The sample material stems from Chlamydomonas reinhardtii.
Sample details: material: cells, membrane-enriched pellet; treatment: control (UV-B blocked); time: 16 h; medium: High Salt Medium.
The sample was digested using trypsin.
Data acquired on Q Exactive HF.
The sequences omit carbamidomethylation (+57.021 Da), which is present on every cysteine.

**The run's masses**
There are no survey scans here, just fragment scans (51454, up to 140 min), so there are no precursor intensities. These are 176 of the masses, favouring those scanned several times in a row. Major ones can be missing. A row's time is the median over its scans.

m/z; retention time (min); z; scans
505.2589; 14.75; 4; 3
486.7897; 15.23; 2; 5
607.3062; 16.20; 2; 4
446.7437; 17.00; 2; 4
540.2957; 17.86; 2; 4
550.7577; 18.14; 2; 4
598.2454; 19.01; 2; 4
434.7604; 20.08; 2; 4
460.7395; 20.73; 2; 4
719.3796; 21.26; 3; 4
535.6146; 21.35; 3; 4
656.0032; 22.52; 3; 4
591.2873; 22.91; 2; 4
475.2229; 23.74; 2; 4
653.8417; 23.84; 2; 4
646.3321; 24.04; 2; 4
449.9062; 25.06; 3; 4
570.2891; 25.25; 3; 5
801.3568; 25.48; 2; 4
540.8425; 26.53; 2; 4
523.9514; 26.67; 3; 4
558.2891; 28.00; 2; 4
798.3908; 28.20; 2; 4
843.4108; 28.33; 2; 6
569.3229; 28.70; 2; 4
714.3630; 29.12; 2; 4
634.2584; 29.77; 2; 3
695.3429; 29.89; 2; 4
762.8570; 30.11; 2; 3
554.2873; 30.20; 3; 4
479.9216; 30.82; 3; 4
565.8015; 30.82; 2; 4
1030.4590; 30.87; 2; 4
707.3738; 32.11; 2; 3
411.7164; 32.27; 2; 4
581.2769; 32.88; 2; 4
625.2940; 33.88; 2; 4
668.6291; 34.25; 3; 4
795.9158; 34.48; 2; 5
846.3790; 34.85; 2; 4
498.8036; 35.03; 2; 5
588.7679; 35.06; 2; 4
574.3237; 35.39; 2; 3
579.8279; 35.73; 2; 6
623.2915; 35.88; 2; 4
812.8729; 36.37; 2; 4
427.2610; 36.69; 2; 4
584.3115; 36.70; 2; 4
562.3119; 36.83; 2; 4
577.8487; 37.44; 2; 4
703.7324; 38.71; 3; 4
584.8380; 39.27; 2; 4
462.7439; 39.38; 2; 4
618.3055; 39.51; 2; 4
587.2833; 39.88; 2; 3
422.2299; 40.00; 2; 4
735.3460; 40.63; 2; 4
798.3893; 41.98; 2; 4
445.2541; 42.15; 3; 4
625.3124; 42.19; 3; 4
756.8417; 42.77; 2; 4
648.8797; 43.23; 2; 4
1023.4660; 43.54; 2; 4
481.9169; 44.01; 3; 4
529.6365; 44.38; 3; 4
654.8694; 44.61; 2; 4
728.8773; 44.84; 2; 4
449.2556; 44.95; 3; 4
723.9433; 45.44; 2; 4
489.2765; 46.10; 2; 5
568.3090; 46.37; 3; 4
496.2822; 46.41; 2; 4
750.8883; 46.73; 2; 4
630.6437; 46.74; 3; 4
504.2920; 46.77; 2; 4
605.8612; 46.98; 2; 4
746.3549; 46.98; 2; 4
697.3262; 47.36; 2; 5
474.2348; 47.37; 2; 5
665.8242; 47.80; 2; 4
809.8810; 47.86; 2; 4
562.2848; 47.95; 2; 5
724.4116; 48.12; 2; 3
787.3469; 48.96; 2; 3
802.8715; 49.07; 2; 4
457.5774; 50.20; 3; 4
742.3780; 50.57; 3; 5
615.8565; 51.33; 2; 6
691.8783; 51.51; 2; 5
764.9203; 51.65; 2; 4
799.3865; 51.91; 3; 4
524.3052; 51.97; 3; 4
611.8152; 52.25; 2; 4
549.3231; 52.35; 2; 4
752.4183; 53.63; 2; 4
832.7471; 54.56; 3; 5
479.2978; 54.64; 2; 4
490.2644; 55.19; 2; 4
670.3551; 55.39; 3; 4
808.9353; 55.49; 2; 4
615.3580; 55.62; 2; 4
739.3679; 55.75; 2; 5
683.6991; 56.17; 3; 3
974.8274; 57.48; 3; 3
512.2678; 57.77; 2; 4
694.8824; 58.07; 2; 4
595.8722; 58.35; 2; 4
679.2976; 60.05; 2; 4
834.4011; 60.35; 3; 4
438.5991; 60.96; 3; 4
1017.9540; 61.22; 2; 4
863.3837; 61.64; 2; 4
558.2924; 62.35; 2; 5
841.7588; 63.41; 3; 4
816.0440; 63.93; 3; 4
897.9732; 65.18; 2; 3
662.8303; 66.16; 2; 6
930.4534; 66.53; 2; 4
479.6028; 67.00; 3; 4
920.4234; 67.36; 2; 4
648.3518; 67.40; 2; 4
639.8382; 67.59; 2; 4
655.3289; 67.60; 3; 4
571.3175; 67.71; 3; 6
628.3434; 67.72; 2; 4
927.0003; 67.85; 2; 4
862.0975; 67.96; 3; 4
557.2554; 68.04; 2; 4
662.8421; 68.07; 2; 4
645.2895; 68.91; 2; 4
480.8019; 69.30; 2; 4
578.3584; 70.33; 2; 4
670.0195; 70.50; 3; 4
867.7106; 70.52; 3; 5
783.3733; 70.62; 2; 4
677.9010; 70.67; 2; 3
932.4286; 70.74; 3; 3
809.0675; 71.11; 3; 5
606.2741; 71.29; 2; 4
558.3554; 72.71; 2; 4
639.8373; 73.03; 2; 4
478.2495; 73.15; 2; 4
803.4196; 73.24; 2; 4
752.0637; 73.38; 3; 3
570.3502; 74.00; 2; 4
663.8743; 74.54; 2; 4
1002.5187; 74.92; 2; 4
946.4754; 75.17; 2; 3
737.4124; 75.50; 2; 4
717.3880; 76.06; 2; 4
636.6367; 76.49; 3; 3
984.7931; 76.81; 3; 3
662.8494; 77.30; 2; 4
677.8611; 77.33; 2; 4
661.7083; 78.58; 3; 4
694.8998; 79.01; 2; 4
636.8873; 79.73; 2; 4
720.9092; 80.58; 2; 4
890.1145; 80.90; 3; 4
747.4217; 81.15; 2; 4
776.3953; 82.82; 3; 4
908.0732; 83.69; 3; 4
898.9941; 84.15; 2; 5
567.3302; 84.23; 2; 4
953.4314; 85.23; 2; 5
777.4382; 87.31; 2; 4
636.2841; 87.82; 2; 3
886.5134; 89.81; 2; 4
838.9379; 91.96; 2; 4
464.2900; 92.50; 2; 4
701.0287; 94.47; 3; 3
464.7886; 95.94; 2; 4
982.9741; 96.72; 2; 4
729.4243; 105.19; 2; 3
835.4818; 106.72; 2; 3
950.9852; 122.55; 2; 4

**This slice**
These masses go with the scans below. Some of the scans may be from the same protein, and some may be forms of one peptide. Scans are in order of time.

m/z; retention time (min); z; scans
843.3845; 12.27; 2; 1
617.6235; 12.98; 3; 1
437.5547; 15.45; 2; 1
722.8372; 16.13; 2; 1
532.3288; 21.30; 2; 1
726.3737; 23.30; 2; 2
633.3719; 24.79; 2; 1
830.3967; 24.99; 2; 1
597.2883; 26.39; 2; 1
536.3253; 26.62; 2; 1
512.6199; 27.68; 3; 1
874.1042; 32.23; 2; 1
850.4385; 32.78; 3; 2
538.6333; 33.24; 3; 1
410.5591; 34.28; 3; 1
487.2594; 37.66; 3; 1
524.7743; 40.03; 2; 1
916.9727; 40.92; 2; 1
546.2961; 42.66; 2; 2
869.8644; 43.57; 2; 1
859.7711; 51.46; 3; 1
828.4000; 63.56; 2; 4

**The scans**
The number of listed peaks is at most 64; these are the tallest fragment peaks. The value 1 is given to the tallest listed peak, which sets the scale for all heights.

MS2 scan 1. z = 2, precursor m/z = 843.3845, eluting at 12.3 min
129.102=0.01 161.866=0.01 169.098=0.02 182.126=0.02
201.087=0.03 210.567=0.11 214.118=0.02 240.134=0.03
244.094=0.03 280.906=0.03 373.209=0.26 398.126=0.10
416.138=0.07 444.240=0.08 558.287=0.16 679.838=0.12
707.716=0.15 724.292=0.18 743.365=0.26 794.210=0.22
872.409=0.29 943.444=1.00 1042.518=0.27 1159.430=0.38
Assignment: VDGDGAEVAEGGAGGAPEK
Conf.: probable, 90%
From: Splicing factor 3a, subunit 3 (CHLRE_06g297750v5, A0A2K3DQQ7)
Assigned peaks:
373.209	y3
444.240	y4
558.287	y6
743.365	y9
872.409	y10
943.444	y11
1042.518	y12
129.102	y1-18
169.098	int(AP)
201.087	int(AE)
244.094	int(DGA)

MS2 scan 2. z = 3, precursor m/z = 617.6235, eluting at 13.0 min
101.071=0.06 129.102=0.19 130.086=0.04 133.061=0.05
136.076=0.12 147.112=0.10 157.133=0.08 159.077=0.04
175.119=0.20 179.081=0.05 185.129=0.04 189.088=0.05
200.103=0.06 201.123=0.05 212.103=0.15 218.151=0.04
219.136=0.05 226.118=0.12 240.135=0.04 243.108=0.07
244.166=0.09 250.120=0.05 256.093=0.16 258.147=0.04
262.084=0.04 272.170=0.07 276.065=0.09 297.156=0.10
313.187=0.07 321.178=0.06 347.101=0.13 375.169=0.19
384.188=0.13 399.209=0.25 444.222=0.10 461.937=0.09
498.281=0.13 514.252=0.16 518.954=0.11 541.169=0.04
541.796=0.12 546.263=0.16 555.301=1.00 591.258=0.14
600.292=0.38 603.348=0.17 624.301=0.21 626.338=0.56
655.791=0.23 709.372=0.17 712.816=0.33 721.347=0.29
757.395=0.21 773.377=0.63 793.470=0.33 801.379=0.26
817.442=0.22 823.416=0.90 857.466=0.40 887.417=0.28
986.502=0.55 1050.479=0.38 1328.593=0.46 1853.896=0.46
Assignment: LAQNPNYYNM[Oxidation]AGVSHR
Conf.: secure, 99%
From: Uncharacterized protein (CHLRE_17g744147v5, A0A2K3CS00)
Assigned peaks:
175.119	y1
399.209	y3
498.281	y4
555.301	y5
626.338	y6
773.377	y7
887.417	y8
1050.479	y9
712.816	y12^2+
185.129	b2
313.187	b3
709.372	y7-64
823.416	y8-64
655.791	y11-17^2+
157.133	a2
375.169	int(PNY)
101.071	Q immonium
136.076	Y immonium

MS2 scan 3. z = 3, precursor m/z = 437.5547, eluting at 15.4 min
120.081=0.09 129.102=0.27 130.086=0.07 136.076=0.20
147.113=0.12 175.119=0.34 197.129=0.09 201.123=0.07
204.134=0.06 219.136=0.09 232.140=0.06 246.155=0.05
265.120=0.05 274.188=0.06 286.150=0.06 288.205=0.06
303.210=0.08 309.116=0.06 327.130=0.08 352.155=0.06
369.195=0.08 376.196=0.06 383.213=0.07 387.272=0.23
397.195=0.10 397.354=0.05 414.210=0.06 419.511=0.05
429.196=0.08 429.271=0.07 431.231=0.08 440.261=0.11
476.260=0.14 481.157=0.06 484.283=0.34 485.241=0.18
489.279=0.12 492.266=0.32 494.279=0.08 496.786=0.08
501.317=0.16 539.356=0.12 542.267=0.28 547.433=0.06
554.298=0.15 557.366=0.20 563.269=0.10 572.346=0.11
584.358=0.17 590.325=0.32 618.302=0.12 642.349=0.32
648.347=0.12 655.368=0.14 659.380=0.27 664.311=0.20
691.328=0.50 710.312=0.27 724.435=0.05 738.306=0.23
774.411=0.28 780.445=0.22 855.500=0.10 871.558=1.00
Assignment: SDDRTYANLVR picked at isotope +1
Conf.: secure, 99%
From: Uncharacterized protein (CHLRE_17g744147v5, A0A2K3CS00)
Assigned peaks:
175.119	y1
274.188	y2
387.272	y3
501.317	y4
572.346	y5
496.786	y8^2+
554.298	y9^2+
738.306	b6
484.283	y4-17
710.312	a6
136.076	Y immonium

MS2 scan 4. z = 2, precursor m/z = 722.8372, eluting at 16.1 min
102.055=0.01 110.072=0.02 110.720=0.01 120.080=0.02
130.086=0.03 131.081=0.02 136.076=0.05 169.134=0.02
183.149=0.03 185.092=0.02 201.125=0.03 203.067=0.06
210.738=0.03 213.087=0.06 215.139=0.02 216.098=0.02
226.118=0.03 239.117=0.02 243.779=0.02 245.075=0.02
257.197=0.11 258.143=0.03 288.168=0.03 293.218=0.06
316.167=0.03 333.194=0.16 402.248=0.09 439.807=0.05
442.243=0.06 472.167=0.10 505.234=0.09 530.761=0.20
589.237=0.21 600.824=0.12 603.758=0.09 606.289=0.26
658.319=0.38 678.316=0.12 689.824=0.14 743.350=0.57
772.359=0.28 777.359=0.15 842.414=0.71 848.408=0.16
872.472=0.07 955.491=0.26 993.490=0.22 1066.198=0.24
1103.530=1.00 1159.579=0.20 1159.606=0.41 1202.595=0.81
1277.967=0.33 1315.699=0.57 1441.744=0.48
Assignment: SDEGTIVHTGDWK
Conf.: secure, 99%
From: Chloroplast RNase J variant 1 (RNJ1, B2YFW5)
Assigned peaks:
333.194	y2
505.234	y4
606.289	y5
743.350	y6
842.414	y7
955.491	y8
203.067	b2
130.086	y1-17
316.167	y2-17
472.167	b5-18
102.055	E immonium
110.072	H immonium

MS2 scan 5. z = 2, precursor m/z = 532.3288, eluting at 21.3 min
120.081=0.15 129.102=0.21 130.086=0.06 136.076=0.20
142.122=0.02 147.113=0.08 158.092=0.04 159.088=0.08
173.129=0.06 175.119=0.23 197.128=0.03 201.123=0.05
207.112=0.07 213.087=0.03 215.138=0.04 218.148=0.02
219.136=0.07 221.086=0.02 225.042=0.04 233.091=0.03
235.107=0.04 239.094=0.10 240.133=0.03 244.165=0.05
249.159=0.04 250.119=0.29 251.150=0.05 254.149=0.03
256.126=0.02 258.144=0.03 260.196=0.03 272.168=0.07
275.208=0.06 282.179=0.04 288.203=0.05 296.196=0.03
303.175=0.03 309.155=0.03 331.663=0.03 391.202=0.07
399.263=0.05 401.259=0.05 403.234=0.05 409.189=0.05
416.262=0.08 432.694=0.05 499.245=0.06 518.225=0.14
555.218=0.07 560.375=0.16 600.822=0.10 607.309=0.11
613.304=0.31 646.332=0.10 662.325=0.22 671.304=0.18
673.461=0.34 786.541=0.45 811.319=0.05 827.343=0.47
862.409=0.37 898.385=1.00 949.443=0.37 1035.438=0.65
Assignment: NYILSVVKK
Conf.: secure, 98%
From: T-complex protein 1 subunit delta (CHLRE_05g234639v5, A0A2K3DSK9)
Assigned peaks:
147.113	y1
275.208	y2
560.375	y5
673.461	y6
786.541	y7
391.202	b3
129.102	y1-18
130.086	y1-17
250.119	a2
399.263	int(LSVV)
136.076	Y immonium

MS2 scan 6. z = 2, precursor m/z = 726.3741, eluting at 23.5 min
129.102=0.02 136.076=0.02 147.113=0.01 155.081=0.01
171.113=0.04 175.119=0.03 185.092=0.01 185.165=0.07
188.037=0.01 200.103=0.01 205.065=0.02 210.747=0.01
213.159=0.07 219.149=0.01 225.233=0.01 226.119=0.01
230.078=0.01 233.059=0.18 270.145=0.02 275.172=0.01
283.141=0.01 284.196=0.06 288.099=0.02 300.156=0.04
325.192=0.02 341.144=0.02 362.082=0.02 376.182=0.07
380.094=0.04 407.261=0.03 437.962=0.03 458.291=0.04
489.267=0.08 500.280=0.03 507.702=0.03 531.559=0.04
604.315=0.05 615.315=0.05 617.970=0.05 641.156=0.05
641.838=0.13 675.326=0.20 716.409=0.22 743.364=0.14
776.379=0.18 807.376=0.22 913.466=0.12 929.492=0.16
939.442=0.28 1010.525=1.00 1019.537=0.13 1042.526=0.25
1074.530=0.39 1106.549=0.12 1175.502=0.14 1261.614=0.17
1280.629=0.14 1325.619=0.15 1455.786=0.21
Assignment: LVAASAYTGEIGDGK
Conf.: secure, 99%
From: Nitrogen regulatory protein PII (GLB1, A0ABF7PHF3)
Assigned peaks:
147.113	y1
376.182	y4
489.267	y5
675.326	y7
776.379	y8
939.442	y9
213.159	b2
284.196	b3
129.102	y1-18
185.165	a2
136.076	Y immonium

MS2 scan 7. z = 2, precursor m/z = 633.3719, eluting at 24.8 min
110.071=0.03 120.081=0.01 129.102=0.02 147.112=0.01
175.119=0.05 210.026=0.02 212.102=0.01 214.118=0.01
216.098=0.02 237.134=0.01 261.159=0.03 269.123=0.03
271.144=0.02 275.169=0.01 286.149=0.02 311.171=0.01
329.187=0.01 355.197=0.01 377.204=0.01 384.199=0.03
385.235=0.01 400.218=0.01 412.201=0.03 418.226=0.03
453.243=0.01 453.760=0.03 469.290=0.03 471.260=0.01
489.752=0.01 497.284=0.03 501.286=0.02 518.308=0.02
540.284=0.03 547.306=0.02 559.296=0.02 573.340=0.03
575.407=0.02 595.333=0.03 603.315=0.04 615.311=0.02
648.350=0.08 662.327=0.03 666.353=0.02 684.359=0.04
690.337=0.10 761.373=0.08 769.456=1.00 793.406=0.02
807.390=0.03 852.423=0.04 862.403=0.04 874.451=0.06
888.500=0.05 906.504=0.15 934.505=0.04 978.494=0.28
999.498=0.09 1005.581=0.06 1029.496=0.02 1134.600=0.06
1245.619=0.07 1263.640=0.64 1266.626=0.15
Assignment: IFVHPVAEVVR
Conf.: secure, 99%
From: Nitrogen regulatory protein PII (GLB1, A0ABF7PHF3)
Assigned peaks:
175.119	y1
573.340	y5
769.456	y7
385.235	y7^2+
906.504	y8
453.760	y8^2+
1005.581	y9
261.159	b2
497.284	b4
888.500	y8-18
469.290	a4
384.199	int(FVH)
110.071	H immonium
120.081	F immonium
Apparently also in the isolation window: AAATGVAAAAGSQLASAQEAGK (3+), giving y1 147.112, b3 214.118, y3 275.169, y7 690.337, y8 761.373

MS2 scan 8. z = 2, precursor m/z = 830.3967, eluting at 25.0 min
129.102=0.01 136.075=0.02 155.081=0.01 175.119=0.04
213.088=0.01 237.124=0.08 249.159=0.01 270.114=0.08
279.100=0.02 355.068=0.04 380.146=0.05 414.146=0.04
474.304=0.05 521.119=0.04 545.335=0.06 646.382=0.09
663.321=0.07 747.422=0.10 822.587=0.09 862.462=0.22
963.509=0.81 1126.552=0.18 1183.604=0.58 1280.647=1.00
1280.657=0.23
Assignment: no confident match

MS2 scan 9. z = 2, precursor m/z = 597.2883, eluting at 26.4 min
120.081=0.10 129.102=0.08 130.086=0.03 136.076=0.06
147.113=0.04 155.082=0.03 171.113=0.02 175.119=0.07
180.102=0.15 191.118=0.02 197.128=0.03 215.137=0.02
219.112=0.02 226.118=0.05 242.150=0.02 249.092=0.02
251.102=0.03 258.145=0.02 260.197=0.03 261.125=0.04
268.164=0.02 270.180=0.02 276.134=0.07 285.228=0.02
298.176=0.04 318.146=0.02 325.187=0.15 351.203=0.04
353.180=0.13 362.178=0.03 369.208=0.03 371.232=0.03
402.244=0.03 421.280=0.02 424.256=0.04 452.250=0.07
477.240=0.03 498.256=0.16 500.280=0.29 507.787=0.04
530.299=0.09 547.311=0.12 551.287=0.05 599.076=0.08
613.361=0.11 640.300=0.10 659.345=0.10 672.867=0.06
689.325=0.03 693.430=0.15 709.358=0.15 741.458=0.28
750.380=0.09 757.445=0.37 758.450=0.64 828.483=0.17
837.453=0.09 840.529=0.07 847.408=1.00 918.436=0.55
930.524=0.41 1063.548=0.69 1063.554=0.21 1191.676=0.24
Assignment: GAFAGMEQLNR
Conf.: secure, 99%
From: Uncharacterized protein (CHLRE_17g744147v5, A0A2K3CS00)
Assigned peaks:
175.119	y1
402.244	y3
530.299	y4
659.345	y5
847.408	y7
918.436	y8
276.134	b3
120.081	F immonium

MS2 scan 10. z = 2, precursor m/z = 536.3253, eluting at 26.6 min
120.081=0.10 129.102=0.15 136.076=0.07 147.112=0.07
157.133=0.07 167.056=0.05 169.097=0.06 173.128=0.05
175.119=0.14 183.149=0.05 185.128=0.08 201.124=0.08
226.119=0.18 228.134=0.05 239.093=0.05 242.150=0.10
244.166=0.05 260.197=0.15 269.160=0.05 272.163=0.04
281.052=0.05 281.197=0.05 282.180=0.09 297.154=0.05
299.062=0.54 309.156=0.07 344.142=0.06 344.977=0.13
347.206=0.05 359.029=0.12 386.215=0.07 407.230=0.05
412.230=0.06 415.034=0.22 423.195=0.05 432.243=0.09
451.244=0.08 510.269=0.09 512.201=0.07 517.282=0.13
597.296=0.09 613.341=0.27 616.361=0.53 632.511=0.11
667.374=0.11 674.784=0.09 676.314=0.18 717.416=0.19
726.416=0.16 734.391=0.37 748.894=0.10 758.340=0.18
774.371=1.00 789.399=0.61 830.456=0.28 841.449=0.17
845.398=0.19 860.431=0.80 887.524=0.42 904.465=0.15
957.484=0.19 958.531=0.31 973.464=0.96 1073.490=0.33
Assignment: LAGLTPLASTK
Conf.: probable, 90%
From: Flavin reductase like domain-containing protein (CHLRE_07g327079v5, A0A2K3DJM3)
Assigned peaks:
147.112	y1
616.361	y6
717.416	y7
887.524	y9
185.128	b2
242.150	b3
129.102	y1-18
157.133	a2

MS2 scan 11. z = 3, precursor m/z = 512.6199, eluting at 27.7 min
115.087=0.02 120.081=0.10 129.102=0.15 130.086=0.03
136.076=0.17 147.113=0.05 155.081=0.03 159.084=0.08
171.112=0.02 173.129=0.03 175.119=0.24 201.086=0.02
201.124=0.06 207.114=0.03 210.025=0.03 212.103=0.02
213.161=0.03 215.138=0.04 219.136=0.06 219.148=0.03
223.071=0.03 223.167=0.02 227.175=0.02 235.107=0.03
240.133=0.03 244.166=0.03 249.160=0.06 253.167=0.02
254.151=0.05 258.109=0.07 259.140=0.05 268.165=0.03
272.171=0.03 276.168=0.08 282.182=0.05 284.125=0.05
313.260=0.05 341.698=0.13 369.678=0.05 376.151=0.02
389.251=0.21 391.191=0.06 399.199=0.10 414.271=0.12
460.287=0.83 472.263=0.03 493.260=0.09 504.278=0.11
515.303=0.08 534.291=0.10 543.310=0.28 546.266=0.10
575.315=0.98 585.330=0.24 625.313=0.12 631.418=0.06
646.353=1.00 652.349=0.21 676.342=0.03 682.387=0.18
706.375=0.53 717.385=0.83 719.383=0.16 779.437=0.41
Assignment: YIKETALAADALTR
Conf.: secure, 99%
From: Uncharacterized protein (CHLRE_17g744147v5, A0A2K3CS00)
Assigned peaks:
175.119	y1
276.168	y2
389.251	y3
460.287	y4
575.315	y5
646.353	y6
717.385	y7
534.291	b4
706.375	b6
472.263	b9-18^2+
249.160	a2
215.138	int(LT)
258.109	int(AAD)
136.076	Y immonium

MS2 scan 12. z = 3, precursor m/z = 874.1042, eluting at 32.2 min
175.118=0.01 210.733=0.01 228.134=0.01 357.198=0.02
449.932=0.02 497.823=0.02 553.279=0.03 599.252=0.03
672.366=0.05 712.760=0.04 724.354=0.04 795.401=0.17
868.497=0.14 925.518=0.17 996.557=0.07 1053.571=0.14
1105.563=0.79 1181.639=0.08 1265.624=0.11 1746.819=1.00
Assignment: GPSPSGGAAGAAGAAEVEGAGAGPVAAGGGLAR picked at isotope +2
Conf.: uncertain, 60%
From: Uncharacterized protein (CHLRE_02g082450v5, A0A2K3E0M1), if the peptide is right
Assigned peaks:
175.118	y1
672.366	y8
868.497	y10
925.518	y11
996.557	y12
1053.571	y13
1181.639	y15
228.134	int(GGL)

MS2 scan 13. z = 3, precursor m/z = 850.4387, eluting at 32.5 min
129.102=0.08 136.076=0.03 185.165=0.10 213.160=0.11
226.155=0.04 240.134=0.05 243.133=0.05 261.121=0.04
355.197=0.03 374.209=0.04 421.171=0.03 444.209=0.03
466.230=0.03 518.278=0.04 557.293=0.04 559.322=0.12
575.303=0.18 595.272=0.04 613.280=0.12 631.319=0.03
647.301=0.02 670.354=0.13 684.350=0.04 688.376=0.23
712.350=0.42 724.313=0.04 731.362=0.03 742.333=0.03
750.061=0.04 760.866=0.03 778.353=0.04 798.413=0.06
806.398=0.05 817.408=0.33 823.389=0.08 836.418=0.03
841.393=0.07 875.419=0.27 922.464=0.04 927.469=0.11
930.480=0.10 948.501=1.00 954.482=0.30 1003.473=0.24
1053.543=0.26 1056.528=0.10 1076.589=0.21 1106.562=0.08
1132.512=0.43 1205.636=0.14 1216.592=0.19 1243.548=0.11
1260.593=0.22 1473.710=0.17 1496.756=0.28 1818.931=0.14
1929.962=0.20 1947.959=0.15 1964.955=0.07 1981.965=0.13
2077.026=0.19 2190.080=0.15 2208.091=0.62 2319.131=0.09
Assignment: VLEPKEEEVYQEKPYIGKEEL
Conf.: secure, 99%
From: 40S ribosomal protein S3 (CHLRE_02g102250v5, A0A2K3E2C7)
Assigned peaks:
518.278	y4
575.303	y5
688.376	y6
948.501	y8
1076.589	y9
1205.636	y10
1496.756	y12
798.413	y13^2+
927.469	y15^2+
2208.091	y18
817.408	y20^3+
213.160	b2
954.482	b8
1053.543	b9
1216.592	b10
1473.710	b12
243.133	y2-18
557.293	y5-18
930.480	y8-18
1964.955	y16-18
2190.080	y18-18
2319.131	y19-18
922.464	b15-18^2+
185.165	a2
226.155	int(PK)
261.121	int(PY)
355.197	int(EPK)
421.171	int(YQE)
444.209	int(GKEE)
559.322	int(PYIGK)
613.280	int(PKEEE)
712.350	int(PKEEEV)
136.076	Y immonium

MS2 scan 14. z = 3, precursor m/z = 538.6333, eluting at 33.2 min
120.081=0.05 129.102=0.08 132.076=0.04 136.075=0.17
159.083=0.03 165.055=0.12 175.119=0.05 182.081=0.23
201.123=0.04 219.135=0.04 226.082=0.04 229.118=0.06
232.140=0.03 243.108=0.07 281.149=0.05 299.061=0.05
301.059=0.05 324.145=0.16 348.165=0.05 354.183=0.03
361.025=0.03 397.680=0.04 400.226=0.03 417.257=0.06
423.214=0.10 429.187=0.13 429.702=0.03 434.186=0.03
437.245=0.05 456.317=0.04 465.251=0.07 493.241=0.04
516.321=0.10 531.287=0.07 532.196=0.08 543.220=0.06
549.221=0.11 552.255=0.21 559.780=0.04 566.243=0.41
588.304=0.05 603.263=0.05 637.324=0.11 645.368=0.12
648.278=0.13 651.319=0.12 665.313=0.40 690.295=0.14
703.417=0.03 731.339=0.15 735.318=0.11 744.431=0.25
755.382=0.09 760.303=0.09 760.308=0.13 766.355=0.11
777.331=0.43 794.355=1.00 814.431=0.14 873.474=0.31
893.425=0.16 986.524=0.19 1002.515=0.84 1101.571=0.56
Assignment: LGSAALVEEVEVGKGR
Conf.: secure, 99%
From: T-complex protein 1 subunit delta (CHLRE_05g234639v5, A0A2K3DSK9)
Assigned peaks:
175.119	y1
232.140	y2
417.257	y4
516.321	y5
645.368	y6
744.431	y7
873.474	y8
437.245	y8^2+
1002.515	y9
1101.571	y10
400.226	b5
Apparently also in the isolation window: NQWHVEVY (2+), giving y1 182.081, b2 243.108, y2 281.149, b3 429.187, b4 566.243, b5 665.313, b6 794.355, b7 893.425

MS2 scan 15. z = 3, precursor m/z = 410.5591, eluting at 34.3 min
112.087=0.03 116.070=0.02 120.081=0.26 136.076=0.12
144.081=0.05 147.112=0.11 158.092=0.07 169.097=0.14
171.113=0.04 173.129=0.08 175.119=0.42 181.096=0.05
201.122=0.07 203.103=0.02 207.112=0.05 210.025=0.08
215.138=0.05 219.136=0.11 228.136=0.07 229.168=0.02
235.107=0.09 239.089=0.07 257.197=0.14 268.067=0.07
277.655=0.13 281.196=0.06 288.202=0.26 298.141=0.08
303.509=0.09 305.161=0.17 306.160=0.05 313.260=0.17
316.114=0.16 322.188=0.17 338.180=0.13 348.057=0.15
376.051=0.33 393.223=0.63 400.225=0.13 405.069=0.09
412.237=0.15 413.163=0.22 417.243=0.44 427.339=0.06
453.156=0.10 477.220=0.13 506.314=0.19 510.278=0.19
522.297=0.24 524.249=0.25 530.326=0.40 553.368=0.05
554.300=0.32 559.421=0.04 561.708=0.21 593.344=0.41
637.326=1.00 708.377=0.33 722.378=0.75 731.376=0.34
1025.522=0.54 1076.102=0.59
Assignment: HTVALDSLAFR
Conf.: secure, 99%
From: Uncharacterized protein (CHLRE_17g744147v5, A0A2K3CS00)
Assigned peaks:
175.119	y1
322.188	y2
393.223	y3
506.314	y4
593.344	y5
708.377	y6
338.180	b3
522.297	b5
637.326	b6
158.092	y1-17
305.161	y2-17
112.087	R-17 immonium
120.081	F immonium

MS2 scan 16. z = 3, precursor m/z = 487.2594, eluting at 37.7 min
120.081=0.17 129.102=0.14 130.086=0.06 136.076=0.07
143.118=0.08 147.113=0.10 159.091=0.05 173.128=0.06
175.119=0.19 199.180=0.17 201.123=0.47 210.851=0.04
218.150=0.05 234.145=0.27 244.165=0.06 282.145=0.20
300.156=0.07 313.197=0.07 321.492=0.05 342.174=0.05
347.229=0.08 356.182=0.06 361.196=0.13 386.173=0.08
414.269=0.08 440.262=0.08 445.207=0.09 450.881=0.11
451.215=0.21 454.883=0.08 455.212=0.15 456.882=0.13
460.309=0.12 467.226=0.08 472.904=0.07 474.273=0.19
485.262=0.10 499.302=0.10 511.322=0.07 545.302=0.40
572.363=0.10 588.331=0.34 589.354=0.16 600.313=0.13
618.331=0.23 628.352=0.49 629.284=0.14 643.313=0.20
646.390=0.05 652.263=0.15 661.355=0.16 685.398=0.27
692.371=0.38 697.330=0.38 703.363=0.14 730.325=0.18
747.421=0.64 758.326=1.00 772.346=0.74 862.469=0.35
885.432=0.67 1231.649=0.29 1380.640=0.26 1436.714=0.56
Assignment: DIERDEIELISK
Conf.: secure, 99%
From: T-complex protein 1 subunit delta (CHLRE_05g234639v5, A0A2K3DSK9)
Assigned peaks:
147.113	y1
234.145	y2
347.229	y3
460.309	y4
589.354	y5
1231.649	y10
629.284	b5
758.326	b6
129.102	y1-18
130.086	y1-17
201.123	a2
485.262	int(EIEL)

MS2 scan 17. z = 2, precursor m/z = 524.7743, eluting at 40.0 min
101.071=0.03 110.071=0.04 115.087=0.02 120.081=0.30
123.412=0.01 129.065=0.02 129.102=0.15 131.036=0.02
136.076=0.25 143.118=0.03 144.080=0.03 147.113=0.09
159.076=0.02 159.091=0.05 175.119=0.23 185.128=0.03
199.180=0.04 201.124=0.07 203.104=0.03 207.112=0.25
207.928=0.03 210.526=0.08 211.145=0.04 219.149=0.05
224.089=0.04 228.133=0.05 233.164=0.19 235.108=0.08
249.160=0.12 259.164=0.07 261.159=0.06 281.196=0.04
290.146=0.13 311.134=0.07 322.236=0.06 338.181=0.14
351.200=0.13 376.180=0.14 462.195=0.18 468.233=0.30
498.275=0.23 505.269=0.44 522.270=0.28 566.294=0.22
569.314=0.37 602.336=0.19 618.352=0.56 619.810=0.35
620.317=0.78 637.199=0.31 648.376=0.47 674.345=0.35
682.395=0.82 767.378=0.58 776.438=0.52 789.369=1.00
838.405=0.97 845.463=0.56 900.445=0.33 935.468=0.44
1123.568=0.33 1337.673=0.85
Assignment: LPATWEGFK
Conf.: favoured, 75%
From: Uncharacterized protein (CHLRE_02g095071v5, A0A2K3E1M2), if the peptide is right
Assigned peaks:
147.113	y1
351.200	y3
767.378	y6
838.405	y7
935.468	y8
468.233	y8^2+
211.145	b2
569.314	b5
129.102	y1-18
120.081	F immonium
159.091	W immonium

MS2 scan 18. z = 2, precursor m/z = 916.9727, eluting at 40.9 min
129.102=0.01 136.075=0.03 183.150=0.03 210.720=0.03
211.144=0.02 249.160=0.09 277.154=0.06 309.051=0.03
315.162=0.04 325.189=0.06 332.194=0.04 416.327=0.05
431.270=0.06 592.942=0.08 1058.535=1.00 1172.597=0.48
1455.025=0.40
Assignment: YLSSPINPSDINTVQGK
Conf.: probable, 90%
From: enoyl-[acyl-carrier-protein] reductase (CHLRE_01g035350v5, A0A2K3E708)
Assigned peaks:
332.194	y3
431.270	y4
1058.535	y10
1172.597	y11
277.154	b2
129.102	y1-18
315.162	y3-17
249.160	a2
183.150	int(PI-28)
211.144	int(PI)
325.189	int(PIN)
136.075	Y immonium

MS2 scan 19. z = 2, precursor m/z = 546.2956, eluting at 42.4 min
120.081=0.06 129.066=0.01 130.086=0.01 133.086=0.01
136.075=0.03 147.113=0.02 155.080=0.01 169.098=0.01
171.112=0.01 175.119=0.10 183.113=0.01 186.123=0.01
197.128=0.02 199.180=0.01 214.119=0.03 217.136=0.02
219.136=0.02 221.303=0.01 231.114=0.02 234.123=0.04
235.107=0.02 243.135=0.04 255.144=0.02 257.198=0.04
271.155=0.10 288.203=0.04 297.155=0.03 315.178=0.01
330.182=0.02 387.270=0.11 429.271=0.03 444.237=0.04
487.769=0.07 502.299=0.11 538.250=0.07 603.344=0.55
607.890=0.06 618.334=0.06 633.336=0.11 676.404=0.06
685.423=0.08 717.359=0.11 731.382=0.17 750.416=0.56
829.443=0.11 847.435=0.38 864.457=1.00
Assignment: AGVNFTDVIR
Conf.: secure, 99%
From: Chloroplast RNase J variant 1 (RNJ1, B2YFW5)
Assigned peaks:
175.119	y1
288.203	y2
387.270	y3
502.299	y4
603.344	y5
750.416	y6
864.457	y7
129.066	b2
847.435	y7-17
186.123	int(VN-28)
214.119	int(VN)
120.081	F immonium

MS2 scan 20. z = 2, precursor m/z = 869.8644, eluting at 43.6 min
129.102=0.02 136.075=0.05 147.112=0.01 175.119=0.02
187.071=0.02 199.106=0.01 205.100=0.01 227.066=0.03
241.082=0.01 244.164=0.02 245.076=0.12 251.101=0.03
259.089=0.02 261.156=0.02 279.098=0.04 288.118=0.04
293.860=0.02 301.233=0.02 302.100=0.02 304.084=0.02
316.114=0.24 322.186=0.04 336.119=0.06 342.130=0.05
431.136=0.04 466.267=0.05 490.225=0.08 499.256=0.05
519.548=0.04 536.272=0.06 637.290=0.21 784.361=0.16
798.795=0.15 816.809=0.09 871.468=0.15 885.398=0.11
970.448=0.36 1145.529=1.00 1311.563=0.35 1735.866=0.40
Assignment: YDGEEPTYFFNDGGK
Conf.: secure, 99%
From: Chloroplast RNase J variant 1 (RNJ1, B2YFW5)
Assigned peaks:
147.112	y1
261.156	y3
490.225	y5
637.290	y6
784.361	y7
1145.529	y10
279.098	b2
336.119	b3
129.102	y1-18
251.101	a2
302.100	int(DGE)
316.114	int(GEE)
136.075	Y immonium

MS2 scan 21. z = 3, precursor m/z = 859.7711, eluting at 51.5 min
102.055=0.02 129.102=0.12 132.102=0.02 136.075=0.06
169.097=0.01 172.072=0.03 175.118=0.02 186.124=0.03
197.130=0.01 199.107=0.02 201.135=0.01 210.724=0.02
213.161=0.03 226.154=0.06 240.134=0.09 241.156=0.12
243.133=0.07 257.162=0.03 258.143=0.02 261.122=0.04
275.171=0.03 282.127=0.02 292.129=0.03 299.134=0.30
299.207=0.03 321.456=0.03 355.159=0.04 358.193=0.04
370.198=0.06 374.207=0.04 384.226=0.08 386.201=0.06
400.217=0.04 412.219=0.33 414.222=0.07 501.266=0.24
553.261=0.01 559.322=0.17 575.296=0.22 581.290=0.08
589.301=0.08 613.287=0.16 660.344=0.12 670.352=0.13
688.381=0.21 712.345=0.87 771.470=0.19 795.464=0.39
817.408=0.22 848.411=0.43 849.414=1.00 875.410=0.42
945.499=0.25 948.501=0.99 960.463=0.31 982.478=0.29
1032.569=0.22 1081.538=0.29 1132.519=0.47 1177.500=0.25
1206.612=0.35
Assignment: [Formyl]-VLEPKEEEVYQEKPYIGKEEL
Conf.: outside chance, 35%
From: 40S ribosomal protein S3 (CHLRE_02g102250v5, A0A2K3E2C7), if the peptide is right
Assigned peaks:
132.102	y1
575.296	y5
688.381	y6
948.501	y8
241.156	b2
370.198	b3
982.478	b8
1081.538	b9
243.133	y2-18
501.266	y4-17
213.161	a2
299.207	int(IGK)
374.207	int(PYI)
386.201	int(QEK)
559.322	int(PYIGK)
102.055	E immonium
136.075	Y immonium

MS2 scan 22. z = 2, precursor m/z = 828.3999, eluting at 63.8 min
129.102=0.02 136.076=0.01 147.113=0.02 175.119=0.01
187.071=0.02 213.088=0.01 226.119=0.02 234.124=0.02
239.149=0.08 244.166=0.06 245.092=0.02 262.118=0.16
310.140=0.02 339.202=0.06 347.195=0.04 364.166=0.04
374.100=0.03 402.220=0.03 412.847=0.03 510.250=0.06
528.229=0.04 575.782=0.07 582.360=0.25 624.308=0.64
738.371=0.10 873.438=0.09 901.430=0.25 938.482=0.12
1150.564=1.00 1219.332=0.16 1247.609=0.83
Assignment: FNFPPDSVELYAEK
Conf.: secure, 99%
From: 40S ribosomal protein S3 (CHLRE_02g102250v5, A0A2K3E2C7)
Assigned peaks:
147.113	y1
347.195	y3
510.250	y4
938.482	y8
1150.564	y10
575.782	y10^2+
1247.609	y11
624.308	y11^2+
262.118	b2
129.102	y1-18
245.092	b2-17
234.124	a2
213.088	int(PD)
310.140	int(PPD)
528.229	int(PDSVE)
136.076	Y immonium

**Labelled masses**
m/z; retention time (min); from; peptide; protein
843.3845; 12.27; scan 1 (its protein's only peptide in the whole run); VDGDGAEVAEGGAGGAPEK; Splicing factor 3a, subunit 3 (A0A2K3DQQ7) (rests on one peptide)
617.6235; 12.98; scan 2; LAQNPNYYNM[Oxidation]AGVSHR; Uncharacterized protein (A0A2K3CS00)
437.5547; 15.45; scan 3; SDDRTYANLVR picked at isotope +1; Uncharacterized protein (A0A2K3CS00)
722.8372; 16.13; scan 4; SDEGTIVHTGDWK; RNJ1
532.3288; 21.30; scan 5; NYILSVVKK; T-complex protein 1 subunit delta (A0A2K3DSK9)
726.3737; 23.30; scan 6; LVAASAYTGEIGDGK; GLB1
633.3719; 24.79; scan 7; IFVHPVAEVVR; GLB1
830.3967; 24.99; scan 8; not assigned; -
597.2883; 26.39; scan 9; GAFAGMEQLNR; Uncharacterized protein (A0A2K3CS00)
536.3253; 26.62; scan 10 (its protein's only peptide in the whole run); LAGLTPLASTK; Flavin reductase like domain-containing protein (A0A2K3DJM3) (rests on one peptide)
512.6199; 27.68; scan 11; YIKETALAADALTR; Uncharacterized protein (A0A2K3CS00)
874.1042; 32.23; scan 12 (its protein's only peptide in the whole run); GPSPSGGAAGAAGAAEVEGAGAGPVAAGGGLAR picked at isotope +2 (uncertain); Uncharacterized protein (A0A2K3E0M1), if the peptide is right (rests on one peptide)
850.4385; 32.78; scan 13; VLEPKEEEVYQEKPYIGKEEL; 40S ribosomal protein S3 (A0A2K3E2C7)
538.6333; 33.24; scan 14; LGSAALVEEVEVGKGR; T-complex protein 1 subunit delta (A0A2K3DSK9)
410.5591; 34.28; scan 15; HTVALDSLAFR; Uncharacterized protein (A0A2K3CS00)
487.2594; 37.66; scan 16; DIERDEIELISK; T-complex protein 1 subunit delta (A0A2K3DSK9)
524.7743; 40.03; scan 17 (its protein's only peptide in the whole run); LPATWEGFK (uncertain); Uncharacterized protein (A0A2K3E1M2), if the peptide is right (rests on one peptide)
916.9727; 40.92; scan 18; YLSSPINPSDINTVQGK; enoyl-[acyl-carrier-protein] reductase (A0A2K3E708)
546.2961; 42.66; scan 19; AGVNFTDVIR; RNJ1
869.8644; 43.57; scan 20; YDGEEPTYFFNDGGK; RNJ1
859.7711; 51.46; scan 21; [Formyl]-VLEPKEEEVYQEKPYIGKEEL (only a guess); 40S ribosomal protein S3 (A0A2K3E2C7), if the peptide is right
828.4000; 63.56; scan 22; FNFPPDSVELYAEK; 40S ribosomal protein S3 (A0A2K3E2C7)

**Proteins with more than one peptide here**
- Scans 2, 3, 9, 11 and 15: 5 peptides of Uncharacterized protein (CHLRE_17g744147v5, A0A2K3CS00). These scans cover residues 422-432, 488-498, 616-626, 753-766 and 1787-1802 of its 2168 residues.
- Scans 4, 19 and 20: 3 peptides of Chloroplast RNase J variant 1 (RNJ1, B2YFW5). These scans cover residues 266-278, 522-531 and 569-583 of its 920 residues.
- Scans 5, 14 and 16: 3 peptides of T-complex protein 1 subunit delta (CHLRE_05g234639v5, A0A2K3DSK9). These scans cover residues 269-277, 315-326 and 344-359 of its 526 residues.
- Scans 6 and 7: 2 peptides of Nitrogen regulatory protein PII (GLB1, A0ABF7PHF3). These scans cover residues 155-180 of its 205 residues.
- Scans 13 and 22: 2 peptides of 40S ribosomal protein S3 (CHLRE_02g102250v5, A0A2K3E2C7). These scans cover residues 34-47 and 167-187 of its 187 residues. Scan 21 may belong here too.